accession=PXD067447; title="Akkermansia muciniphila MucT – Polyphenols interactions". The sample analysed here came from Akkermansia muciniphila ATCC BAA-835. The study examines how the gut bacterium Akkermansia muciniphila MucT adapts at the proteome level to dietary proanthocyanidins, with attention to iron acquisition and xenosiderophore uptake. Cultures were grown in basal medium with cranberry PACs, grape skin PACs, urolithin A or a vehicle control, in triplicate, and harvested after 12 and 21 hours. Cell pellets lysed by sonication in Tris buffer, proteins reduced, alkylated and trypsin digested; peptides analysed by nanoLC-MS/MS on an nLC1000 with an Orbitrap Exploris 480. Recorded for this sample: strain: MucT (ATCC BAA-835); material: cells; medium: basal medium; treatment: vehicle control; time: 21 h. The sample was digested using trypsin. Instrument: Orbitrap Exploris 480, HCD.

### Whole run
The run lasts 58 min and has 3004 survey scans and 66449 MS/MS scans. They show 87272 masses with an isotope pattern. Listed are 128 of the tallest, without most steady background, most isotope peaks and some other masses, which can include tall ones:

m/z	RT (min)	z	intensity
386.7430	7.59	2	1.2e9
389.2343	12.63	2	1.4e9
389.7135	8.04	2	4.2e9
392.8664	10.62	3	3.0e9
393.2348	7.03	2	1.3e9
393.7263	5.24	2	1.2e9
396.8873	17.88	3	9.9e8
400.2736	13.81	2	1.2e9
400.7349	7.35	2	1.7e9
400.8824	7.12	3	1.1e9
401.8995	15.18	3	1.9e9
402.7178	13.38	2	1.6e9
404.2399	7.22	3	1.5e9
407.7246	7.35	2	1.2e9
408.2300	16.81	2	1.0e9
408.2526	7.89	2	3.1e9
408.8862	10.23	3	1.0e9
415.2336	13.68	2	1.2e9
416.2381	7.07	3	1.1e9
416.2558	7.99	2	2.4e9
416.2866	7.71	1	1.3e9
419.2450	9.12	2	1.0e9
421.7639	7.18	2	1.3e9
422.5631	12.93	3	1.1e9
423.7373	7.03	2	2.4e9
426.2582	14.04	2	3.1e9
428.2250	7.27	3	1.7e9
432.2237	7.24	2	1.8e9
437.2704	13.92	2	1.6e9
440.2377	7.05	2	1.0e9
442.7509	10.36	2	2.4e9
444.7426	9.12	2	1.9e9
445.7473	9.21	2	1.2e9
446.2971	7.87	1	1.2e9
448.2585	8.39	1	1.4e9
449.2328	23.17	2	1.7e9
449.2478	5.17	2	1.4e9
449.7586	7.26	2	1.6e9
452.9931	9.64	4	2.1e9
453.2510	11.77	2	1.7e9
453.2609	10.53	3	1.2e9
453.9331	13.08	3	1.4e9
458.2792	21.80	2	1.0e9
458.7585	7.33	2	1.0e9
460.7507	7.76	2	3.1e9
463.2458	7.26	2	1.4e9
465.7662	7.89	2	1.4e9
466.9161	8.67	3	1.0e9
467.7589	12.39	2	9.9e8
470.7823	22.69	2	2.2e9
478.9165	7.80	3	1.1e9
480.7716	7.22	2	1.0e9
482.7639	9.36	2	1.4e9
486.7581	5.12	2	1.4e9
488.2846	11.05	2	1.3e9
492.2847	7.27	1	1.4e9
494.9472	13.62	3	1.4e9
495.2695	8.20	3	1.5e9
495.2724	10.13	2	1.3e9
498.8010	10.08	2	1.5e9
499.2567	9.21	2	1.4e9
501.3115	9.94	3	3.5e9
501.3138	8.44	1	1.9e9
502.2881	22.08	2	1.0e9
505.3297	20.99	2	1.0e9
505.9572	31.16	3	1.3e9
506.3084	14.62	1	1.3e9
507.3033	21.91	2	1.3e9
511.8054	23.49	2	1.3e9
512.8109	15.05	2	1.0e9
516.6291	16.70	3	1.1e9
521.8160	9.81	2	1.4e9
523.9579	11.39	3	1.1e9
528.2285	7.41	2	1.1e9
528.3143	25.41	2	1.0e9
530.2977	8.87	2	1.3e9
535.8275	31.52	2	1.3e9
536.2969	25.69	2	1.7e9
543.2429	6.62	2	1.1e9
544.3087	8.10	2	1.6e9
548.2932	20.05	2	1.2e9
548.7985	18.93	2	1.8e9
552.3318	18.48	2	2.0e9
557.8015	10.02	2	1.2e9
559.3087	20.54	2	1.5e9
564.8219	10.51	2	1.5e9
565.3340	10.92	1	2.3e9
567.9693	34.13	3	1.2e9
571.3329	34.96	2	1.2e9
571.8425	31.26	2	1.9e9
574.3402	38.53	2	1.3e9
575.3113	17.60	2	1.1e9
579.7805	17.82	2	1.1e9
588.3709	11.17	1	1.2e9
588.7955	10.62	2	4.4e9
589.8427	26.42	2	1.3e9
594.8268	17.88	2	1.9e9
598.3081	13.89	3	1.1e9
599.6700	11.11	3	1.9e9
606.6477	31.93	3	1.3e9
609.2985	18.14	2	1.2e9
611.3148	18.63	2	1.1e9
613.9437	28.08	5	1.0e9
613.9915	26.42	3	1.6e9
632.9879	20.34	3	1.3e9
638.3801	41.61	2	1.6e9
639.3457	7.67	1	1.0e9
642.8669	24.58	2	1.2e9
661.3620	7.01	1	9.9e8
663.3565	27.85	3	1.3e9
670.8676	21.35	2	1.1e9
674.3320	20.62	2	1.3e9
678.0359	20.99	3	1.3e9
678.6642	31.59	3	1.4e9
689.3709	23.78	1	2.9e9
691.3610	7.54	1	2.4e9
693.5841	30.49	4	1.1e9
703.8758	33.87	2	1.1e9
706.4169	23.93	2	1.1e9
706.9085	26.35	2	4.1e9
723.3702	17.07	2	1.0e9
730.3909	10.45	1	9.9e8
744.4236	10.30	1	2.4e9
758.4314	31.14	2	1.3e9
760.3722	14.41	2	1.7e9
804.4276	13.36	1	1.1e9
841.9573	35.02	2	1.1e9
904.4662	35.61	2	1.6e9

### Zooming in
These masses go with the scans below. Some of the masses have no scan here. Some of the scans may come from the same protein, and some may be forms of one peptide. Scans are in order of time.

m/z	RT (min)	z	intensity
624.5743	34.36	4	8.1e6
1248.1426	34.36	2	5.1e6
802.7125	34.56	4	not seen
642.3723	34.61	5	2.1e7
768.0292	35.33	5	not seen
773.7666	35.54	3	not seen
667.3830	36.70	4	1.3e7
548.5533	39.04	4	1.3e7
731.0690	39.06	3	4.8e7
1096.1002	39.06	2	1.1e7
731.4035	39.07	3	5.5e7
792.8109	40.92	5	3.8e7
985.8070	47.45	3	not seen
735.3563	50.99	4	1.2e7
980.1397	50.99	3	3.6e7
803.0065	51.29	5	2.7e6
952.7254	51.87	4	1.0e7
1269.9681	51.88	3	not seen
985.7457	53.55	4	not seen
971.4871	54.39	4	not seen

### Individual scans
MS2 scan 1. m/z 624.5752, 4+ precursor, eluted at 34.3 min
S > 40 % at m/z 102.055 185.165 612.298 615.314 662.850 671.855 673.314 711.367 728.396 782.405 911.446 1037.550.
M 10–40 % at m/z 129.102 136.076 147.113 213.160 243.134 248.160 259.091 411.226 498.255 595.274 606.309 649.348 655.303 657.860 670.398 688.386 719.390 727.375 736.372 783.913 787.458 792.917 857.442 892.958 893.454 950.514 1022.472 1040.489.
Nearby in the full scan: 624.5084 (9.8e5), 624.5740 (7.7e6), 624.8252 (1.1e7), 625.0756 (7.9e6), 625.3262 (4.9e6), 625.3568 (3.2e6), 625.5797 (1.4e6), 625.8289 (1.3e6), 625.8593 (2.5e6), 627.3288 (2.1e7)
Proposed sequence: EGKKDDPKMTVLLEEAVNSYTK, 99%
Fragment matches:
147.113,y1
248.160,y2
411.226,y3
498.255,y4
612.298,y5
711.367,y6
782.405,y7
911.446,y8
1040.489,y9
673.314,b6
615.314,b11++
671.855,b12++
728.396,b13++
792.917,b14++
857.442,b15++
892.958,b16++
129.102,y1-H2O
595.274,y5-NH3
1022.472,y9-H2O
655.303,b6-H2O
606.309,b11-H2O++
662.850,b12-H2O++
719.390,b13-H2O++
783.913,b14-H2O++
102.055,a1
243.134,int. LE
259.091,int. EE
670.398,int. PKMTVL
136.076,Imm-Y
893.454,b16++ iso1
Another precursor seems to contribute: LVSYVAEVLEK, 2+, precursor 625.36. Ions: b2 213.160, y6 688.386, y7 787.458, y8 950.514, y9 1037.550

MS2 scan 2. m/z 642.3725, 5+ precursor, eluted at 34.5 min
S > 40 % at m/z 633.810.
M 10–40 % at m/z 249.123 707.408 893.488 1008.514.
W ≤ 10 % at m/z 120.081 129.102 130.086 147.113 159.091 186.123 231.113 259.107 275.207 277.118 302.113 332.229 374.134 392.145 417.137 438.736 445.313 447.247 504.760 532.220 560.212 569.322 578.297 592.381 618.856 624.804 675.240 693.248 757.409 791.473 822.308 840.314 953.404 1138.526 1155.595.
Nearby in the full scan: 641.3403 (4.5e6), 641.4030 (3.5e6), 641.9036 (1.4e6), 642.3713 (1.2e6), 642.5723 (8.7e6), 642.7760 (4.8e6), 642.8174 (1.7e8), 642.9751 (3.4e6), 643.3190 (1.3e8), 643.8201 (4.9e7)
Proposed sequence: KLGDKRPAAEAVYNLFINATKKPLPVEPK, 60% / another sequence or form, 40%
Fragment matches:
147.113,y1
791.473,y14++
618.856,b12++
757.409,b14++
129.102,y1-H2O
130.086,y1-NH3
120.081,Imm-F
Another precursor seems to contribute: EFDWDFIGKK, 2+, precursor 642.82. Ions: y2 275.207, b2 277.118, y3 332.229, b3 392.145, y4 445.313, y5 592.381, b5 693.248, y6 707.408, b6 840.314, y7 893.488, b7 953.404, y8 1008.514, b9 1138.526

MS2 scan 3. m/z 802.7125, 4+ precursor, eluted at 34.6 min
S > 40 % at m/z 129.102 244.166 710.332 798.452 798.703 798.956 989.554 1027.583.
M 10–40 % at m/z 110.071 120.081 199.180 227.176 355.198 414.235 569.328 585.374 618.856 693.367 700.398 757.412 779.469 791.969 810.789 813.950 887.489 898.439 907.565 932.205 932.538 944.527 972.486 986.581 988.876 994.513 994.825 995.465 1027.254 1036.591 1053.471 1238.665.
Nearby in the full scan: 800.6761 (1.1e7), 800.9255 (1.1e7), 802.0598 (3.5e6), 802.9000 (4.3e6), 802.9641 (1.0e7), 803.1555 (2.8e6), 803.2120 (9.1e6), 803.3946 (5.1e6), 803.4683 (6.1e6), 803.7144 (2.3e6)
Proposed sequence: KLGDKRPAAEAVYNLFINATKKPLPVEPK, 90%
Fragment matches:
244.166,y2
569.328,y5
779.469,y7
907.565,y8
986.581,y17++
932.205,y25+++
989.554,y27+++
1027.254,y28+++
414.235,b4
618.856,b12++
700.398,b13++
757.412,b14++
813.950,b15++
887.489,b16++
129.102,y1-H2O
355.198,y3-H2O
798.452,parent-NH3++++
120.081,Imm-F
798.703,parent-NH3++++ iso1
798.956,parent-NH3++++ iso2
932.538,y25+++ iso1
1027.583,y28+++ iso1

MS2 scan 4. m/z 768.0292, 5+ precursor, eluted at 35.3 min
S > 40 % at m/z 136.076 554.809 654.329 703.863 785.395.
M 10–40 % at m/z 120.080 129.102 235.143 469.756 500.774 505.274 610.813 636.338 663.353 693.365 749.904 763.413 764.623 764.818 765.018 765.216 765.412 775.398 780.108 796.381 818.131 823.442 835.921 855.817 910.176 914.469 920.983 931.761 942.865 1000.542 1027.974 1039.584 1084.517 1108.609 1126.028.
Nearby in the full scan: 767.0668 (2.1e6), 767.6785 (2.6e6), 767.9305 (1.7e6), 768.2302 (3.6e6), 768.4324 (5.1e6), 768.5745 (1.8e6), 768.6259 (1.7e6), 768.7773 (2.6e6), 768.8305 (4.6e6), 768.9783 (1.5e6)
Proposed sequence: LGDKRPAAEAVYNLFINATKKPLPVEPKEAVETAR, 90%
Fragment matches:
775.398,y7
1000.542,y9
500.774,y9++
663.353,y12++
1039.584,y19++
780.108,y21+++
855.817,y23+++
910.176,y24+++
469.756,b9++
505.274,b10++
1108.609,b11
554.809,b11++
636.338,b12++
693.365,b13++
749.904,b14++
823.442,b15++
764.623,parent-NH3^5
120.080,Imm-F
136.076,Imm-Y
764.818,parent-NH3^5 iso1
765.018,parent-NH3^5 iso2
765.216,parent-NH3^5 iso3

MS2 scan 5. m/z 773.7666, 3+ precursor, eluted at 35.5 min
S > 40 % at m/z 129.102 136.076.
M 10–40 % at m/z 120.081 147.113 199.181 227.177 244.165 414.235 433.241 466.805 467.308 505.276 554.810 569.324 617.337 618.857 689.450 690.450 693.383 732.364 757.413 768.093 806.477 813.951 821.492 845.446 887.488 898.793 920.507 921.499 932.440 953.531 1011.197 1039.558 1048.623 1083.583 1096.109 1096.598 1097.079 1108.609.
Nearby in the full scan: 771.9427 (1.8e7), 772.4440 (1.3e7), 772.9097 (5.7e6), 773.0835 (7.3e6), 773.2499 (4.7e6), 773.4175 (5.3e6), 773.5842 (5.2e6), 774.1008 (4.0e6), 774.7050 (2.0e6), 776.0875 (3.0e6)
Against scan 3, the neutral mass is about 888.54 Da lighter. Shared peaks include that scan's b4, b12++, b14++, b15++ and b16++.
Proposed sequence: KLGDKRPAAEAVYNLFINATK, 99%
Fragment matches:
147.113,y1
433.241,y4
806.477,y7
1083.583,y9
953.531,y17++
1039.558,y19++
414.235,b4
569.324,b11++
618.857,b12++
757.413,b14++
813.951,b15++
887.488,b16++
129.102,y1-H2O
768.093,parent-NH3+++
120.081,Imm-F
136.076,Imm-Y

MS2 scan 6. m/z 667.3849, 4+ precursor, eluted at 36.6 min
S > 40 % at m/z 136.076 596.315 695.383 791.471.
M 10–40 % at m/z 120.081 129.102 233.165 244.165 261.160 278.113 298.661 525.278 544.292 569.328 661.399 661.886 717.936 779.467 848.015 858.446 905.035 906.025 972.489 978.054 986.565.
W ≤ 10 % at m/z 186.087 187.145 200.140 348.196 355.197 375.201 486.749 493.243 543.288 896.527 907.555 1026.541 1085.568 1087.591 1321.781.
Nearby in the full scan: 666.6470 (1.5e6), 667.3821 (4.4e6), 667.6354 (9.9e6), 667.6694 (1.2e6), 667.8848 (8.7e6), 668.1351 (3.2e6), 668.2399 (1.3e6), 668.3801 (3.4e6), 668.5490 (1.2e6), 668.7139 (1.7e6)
Against scan 3, this peptide measures about 541.31 Da lighter. The peaks in common include scan 3's y2, y5, y7, y8 and y17++. Moved by the same mass, divided by the ion's charge: that scan's b12++ to 348.196 (b7++ here), b14++ to 486.749 (b9++ here), b15++ to 543.288 (b10++ here).
Proposed sequence: RPAAEAVYNLFINATKKPLPVEPK, 99%
Fragment matches:
244.165,y2
569.328,y5
779.467,y7
907.555,y8
1321.781,y12
661.399,y12++
717.936,y13++
791.471,y14++
848.015,y15++
905.035,y16++
986.565,y17++
525.278,b5
596.315,b6
298.661,b6++
695.383,b7
348.196,b7++
858.446,b8
972.489,b9
486.749,b9++
1085.568,b10
543.288,b10++
129.102,y1-H2O
355.197,y3-H2O
896.527,y16-NH3++
978.054,y17-NH3++
186.087,int. NA
233.165,int. LF-CO
261.160,int. LF
278.113,int. YN
375.201,int. NLF
120.081,Imm-F
136.076,Imm-Y

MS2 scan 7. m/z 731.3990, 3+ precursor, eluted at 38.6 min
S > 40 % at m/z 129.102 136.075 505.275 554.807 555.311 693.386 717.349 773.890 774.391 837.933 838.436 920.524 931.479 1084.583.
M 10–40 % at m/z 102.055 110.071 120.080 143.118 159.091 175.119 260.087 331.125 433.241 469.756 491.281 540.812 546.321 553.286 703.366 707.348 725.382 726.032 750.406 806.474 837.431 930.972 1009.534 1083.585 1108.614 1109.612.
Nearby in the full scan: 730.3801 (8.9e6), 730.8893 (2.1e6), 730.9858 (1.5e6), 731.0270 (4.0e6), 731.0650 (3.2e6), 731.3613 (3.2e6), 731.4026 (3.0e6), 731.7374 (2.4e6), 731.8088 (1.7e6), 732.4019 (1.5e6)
Proposed sequence: LGDKRPAAEAVYNLFINATK isolated at M+1, 85% / another sequence or form, 15%
Fragment matches:
433.241,y4
546.321,y5
693.386,y6
806.474,y7
920.524,y8
1083.585,y9
469.756,b9++
1009.534,b10
505.275,b10++
1108.614,b11
554.807,b11++
129.102,y1-H2O
143.118,a2
725.382,parent-NH3+++
102.055,Imm-E
120.080,Imm-F
136.075,Imm-Y
555.311,b11++ iso1
1084.583,y9 iso1
1109.612,b11 iso1

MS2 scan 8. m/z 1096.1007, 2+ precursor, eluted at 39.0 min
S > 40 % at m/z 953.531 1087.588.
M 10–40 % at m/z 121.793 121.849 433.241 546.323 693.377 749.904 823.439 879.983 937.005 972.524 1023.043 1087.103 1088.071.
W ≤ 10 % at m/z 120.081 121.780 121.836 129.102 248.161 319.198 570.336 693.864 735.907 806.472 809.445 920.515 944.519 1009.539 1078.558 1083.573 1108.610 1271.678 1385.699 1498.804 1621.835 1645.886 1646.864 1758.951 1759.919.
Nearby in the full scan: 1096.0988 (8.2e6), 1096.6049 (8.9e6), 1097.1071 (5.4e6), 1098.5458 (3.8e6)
Compared with scan 5, this peptide measures about 128.09 Da lighter. Recurring here: scan 5's y4, y7, y9 and y17++. Moved by the same mass, divided by the ion's charge: that scan's b15++ to 749.904 (b14++ here), b16++ to 823.439 (b15++ here).
Proposed sequence: LGDKRPAAEAVYNLFINATK, 99%
Fragment matches:
248.161,y2
319.198,y3
433.241,y4
546.323,y5
806.472,y7
920.515,y8
1083.573,y9
1621.835,y15
953.531,y17++
570.336,b5
1009.539,b10
1108.610,b11
1271.678,b12
1385.699,b13
1498.804,b14
749.904,b14++
1645.886,b15
823.439,b15++
1758.951,b16
879.983,b16++
937.005,b17++
972.524,b18++
1023.043,b19++
129.102,y1-H2O
1759.919,y16-H2O
944.519,y17-H2O++
1087.103,parent-H2O++
1087.588,parent-NH3++
120.081,Imm-F

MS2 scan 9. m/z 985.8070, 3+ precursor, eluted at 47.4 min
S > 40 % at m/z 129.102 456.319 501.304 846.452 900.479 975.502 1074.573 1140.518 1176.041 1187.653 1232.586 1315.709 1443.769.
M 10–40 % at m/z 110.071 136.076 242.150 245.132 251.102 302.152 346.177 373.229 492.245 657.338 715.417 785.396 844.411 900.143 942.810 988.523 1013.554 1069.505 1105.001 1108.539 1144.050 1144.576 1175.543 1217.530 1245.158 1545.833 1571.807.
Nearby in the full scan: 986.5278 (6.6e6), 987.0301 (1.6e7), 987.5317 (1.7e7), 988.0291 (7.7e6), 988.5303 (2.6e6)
Proposed sequence: YSLQLAAAAMDFFKDDKEM(ox)FDPASVK isolated at M+1, 40% / YSLQLAAAAM(ox)DFFKDDKEMFDPASVK isolated at M+1, 20% / another sequence or form, 40%
The site of the modification is ambiguous.
Fragment matches under the best match:
501.304,y5
1175.543,y21++
251.102,b2
492.245,b4
129.102,y1-H2O
242.150,y5-H2O++
346.177,b3-H2O
136.076,Imm-Y
1176.041,y21++ iso1

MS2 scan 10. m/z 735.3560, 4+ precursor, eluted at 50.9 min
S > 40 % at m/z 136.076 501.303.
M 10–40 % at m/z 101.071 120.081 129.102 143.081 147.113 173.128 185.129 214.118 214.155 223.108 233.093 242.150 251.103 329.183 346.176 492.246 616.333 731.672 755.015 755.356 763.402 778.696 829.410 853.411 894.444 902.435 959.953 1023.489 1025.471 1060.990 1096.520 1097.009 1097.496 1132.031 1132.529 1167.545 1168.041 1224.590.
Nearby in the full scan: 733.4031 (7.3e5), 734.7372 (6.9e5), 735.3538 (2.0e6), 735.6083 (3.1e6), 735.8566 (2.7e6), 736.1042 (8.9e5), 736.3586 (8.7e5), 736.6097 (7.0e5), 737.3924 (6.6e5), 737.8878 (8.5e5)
Proposed sequence: YSLQLAAAAMDFFKDDKEMFDPASVK, 99%
Fragment matches:
147.113,y1
501.303,y5
616.333,y6
763.402,y7
894.444,y8
1023.489,y9
755.356,y13++
902.435,y15++
959.953,y16++
1025.471,y17++
1060.990,y18++
1096.520,y19++
1132.031,y20++
755.015,y20+++
1167.545,y21++
778.696,y21+++
251.103,b2
492.246,b4
129.102,y1-H2O
242.150,y5-H2O++
233.093,b2-H2O
346.176,b3-H2O
223.108,a2
143.081,int. AA
185.129,int. LA
214.118,int. AAA
329.183,int. SLQ
101.071,Imm-Q
120.081,Imm-F
136.076,Imm-Y
1132.529,y20++ iso1
1168.041,y21++ iso1

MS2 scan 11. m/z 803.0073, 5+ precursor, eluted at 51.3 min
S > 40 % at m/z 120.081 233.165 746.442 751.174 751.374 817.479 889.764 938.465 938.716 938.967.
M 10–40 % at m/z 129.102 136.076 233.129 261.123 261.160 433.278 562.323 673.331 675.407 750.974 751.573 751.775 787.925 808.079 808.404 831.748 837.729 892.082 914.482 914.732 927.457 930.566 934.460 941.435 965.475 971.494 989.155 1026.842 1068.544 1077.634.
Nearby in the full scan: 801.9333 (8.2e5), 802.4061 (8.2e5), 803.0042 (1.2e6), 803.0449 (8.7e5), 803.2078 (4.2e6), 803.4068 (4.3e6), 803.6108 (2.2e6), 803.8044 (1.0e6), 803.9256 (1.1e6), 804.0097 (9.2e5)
Proposed sequence: LFPYANNLLANLC(pam)AGSKEHEQEAEGYFLAALESAKK, 25% / another sequence or form, 75%
Fragment matches:
433.278,y4
562.323,y5
675.407,y6
746.442,y7
817.479,y8
930.566,y9
1077.634,y10
831.748,y23+++
889.764,y24+++
927.457,y25+++
965.475,y26+++
989.155,y27+++
1026.842,y28+++
750.974,y34^5
261.160,b2
129.102,y1-H2O
233.165,a2
233.129,int. PY-CO
261.123,int. PY
673.331,int. PYANNL
120.081,Imm-F
136.076,Imm-Y
751.174,y34^5 iso1
751.374,y34^5 iso2
751.573,y34^5 iso3

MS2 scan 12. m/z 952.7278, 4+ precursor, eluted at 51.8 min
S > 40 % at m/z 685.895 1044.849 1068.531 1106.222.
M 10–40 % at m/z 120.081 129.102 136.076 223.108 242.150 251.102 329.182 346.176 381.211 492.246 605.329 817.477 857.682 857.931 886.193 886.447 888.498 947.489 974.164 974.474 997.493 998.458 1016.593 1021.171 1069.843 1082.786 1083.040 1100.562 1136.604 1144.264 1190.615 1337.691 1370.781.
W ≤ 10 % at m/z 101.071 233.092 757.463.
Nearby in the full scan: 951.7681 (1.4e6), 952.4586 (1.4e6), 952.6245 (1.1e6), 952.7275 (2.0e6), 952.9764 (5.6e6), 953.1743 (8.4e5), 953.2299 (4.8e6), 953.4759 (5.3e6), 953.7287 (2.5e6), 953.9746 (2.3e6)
Relative to scan 10, the neutral mass is about 869.49 Da heavier. Shared peaks include that scan's b2 and b4. Shifted by that mass, divided by the ion's charge: scan 10's y1 to 1016.593 (y8 here), y5 to 1370.781 (y12 here), y20+++ to 1044.849 (y27+++ here).
Proposed sequence: YSLQLAAAAMDFFKDDKEMFDPASVKMQEIIVR, 90%
Fragment matches:
757.463,y6
888.498,y7
1016.593,y8
1370.781,y12
685.895,y12++
997.493,y25+++
1021.171,y26+++
1044.849,y27+++
1106.222,y29+++
251.102,b2
492.246,b4
605.329,b5
233.092,b2-H2O
346.176,b3-H2O
223.108,a2
242.150,int. LQ
329.182,int. SLQ
101.071,Imm-Q
120.081,Imm-F
136.076,Imm-Y

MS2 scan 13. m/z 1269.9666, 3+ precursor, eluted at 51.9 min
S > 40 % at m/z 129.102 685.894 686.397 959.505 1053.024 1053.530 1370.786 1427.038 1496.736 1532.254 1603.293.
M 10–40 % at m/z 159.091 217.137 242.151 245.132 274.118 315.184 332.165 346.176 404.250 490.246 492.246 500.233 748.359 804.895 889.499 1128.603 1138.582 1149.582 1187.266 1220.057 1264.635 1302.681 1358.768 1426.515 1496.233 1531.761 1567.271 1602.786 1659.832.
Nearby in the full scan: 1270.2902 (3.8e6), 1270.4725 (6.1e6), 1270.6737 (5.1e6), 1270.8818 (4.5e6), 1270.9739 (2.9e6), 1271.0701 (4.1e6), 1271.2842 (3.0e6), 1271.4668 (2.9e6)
Same neutral mass as scan 12, in a different charge state and at about the same time. Recurring here: that scan's b4, y12 and y12++.
Proposed sequence: YSLQLAAAAMDFFKDDKEMFDPASVKMQEIIVR, 60% / another sequence or form, 40%
Fragment matches:
1370.786,y12
685.894,y12++
492.246,b4
346.176,b3-H2O
686.397,y12++ iso1

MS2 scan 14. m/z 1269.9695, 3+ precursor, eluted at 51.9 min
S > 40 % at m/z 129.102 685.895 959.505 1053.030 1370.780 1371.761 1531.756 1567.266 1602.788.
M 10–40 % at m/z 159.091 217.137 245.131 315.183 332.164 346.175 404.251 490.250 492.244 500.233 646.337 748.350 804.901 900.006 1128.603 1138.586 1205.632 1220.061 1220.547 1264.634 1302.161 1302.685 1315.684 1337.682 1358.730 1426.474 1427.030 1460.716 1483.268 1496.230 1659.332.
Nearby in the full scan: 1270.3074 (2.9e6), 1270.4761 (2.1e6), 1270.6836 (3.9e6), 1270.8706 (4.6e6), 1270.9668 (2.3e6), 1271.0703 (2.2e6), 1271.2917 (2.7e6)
Same neutral mass as scan 12, in a different charge state and at about the same time. The peaks in common include that scan's b4, y12 and y12++.
Proposed sequence: YSLQLAAAAMDFFKDDKEMFDPASVKMQEIIVR, 60% / another sequence or form, 40%
Fragment matches:
1370.780,y12
685.895,y12++
492.244,b4
1460.716,b26++
346.175,b3-H2O

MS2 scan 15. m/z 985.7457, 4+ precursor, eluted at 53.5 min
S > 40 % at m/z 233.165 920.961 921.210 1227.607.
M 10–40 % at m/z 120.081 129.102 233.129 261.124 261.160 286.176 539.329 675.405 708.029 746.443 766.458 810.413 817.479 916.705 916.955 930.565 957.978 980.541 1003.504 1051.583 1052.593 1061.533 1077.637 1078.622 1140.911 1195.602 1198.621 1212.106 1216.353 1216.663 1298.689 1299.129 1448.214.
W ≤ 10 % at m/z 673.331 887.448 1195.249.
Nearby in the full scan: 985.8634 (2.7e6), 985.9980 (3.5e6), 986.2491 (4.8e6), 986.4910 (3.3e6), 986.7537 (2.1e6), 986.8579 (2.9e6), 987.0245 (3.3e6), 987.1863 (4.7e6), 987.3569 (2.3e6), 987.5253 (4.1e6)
Proposed sequence: LFPYANNLLANLCAGSKEHEQEAEGYFLAALESAKK, 60% / another sequence or form, 40%
Fragment matches:
675.405,y6
746.443,y7
817.479,y8
930.565,y9
1077.637,y10
261.160,b2
129.102,y1-H2O
887.448,b17-NH3++
233.165,a2
673.331,int. PYANNL
120.081,Imm-F

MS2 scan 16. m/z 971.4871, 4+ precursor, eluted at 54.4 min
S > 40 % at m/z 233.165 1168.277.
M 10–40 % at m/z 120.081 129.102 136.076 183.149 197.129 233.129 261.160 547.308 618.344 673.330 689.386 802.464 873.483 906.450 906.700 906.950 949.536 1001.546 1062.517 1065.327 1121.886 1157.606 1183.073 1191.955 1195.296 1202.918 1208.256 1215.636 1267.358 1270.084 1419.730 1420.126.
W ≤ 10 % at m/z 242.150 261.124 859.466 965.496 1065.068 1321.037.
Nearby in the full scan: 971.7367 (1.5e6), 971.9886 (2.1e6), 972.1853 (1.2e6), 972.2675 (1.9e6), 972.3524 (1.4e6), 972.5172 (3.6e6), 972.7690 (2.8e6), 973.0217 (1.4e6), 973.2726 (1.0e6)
Proposed sequence: LFPYANNLLANLC(pam)AGSKEHEQEAEGYFLAALESAK, 30% / another sequence or form, 70%
Fragment matches:
547.308,y5
618.344,y6
689.386,y7
802.464,y8
949.536,y9
1183.073,y22++
1270.084,y23++
1208.256,y33+++
261.160,b2
129.102,y1-H2O
233.165,a2
673.330,int. PYANNL
120.081,Imm-F
136.076,Imm-Y

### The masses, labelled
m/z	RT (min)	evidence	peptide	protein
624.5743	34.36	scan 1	EGKKDDPKMTVLLEEAVNSYTK	Tetratricopeptide TPR_2 repeat protein (B2UP12)
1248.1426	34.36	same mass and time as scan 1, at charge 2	EGKKDDPKMTVLLEEAVNSYTK	Tetratricopeptide TPR_2 repeat protein (B2UP12)
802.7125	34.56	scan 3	KLGDKRPAAEAVYNLFINATKKPLPVEPK	Tetratricopeptide TPR_2 repeat protein (B2UP12)
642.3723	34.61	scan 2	KLGDKRPAAEAVYNLFINATKKPLPVEPK (uncertain)	Tetratricopeptide TPR_2 repeat protein (B2UP12), if the peptide is right
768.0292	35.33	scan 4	LGDKRPAAEAVYNLFINATKKPLPVEPKEAVETAR	Tetratricopeptide TPR_2 repeat protein (B2UP12)
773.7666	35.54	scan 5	KLGDKRPAAEAVYNLFINATK	Tetratricopeptide TPR_2 repeat protein (B2UP12)
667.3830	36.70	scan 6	RPAAEAVYNLFINATKKPLPVEPK	Tetratricopeptide TPR_2 repeat protein (B2UP12)
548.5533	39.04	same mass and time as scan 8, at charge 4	LGDKRPAAEAVYNLFINATK	Tetratricopeptide TPR_2 repeat protein (B2UP12)
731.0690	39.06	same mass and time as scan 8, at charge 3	LGDKRPAAEAVYNLFINATK	Tetratricopeptide TPR_2 repeat protein (B2UP12)
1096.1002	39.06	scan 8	LGDKRPAAEAVYNLFINATK	Tetratricopeptide TPR_2 repeat protein (B2UP12)
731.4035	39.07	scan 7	LGDKRPAAEAVYNLFINATK isolated at M+1	Tetratricopeptide TPR_2 repeat protein (B2UP12)
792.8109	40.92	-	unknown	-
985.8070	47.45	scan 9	YSLQLAAAAMDFFKDDKEM(ox)FDPASVK isolated at M+1 (only a guess)	Tetratricopeptide TPR_2 repeat protein (B2UP12), if the peptide is right
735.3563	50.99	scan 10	YSLQLAAAAMDFFKDDKEMFDPASVK	Tetratricopeptide TPR_2 repeat protein (B2UP12)
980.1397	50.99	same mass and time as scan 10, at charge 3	YSLQLAAAAMDFFKDDKEMFDPASVK	Tetratricopeptide TPR_2 repeat protein (B2UP12)
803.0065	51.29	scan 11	LFPYANNLLANLC(pam)AGSKEHEQEAEGYFLAALESAKK (only a guess)	Tetratricopeptide TPR_2 repeat protein (B2UP12), if the peptide is right
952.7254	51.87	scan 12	YSLQLAAAAMDFFKDDKEMFDPASVKMQEIIVR	Tetratricopeptide TPR_2 repeat protein (B2UP12)
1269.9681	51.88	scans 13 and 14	YSLQLAAAAMDFFKDDKEMFDPASVKMQEIIVR (uncertain)	Tetratricopeptide TPR_2 repeat protein (B2UP12), if the peptide is right
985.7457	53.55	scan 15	LFPYANNLLANLCAGSKEHEQEAEGYFLAALESAKK (uncertain)	Tetratricopeptide TPR_2 repeat protein (B2UP12), if the peptide is right
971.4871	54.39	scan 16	LFPYANNLLANLC(pam)AGSKEHEQEAEGYFLAALESAK (only a guess)	Tetratricopeptide TPR_2 repeat protein (B2UP12), if the peptide is right

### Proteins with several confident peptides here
- Scans 1, 3, 4, 5, 6, 7, 8, 10 and 12: 8 peptides of Tetratricopeptide TPR_2 repeat protein (Amuc_0544, B2UP12). These scans cover residues 608-643 and 668-722 of its 1077 residues. Scans 2, 9, 11, 13, 14, 15 and 16 may belong here too.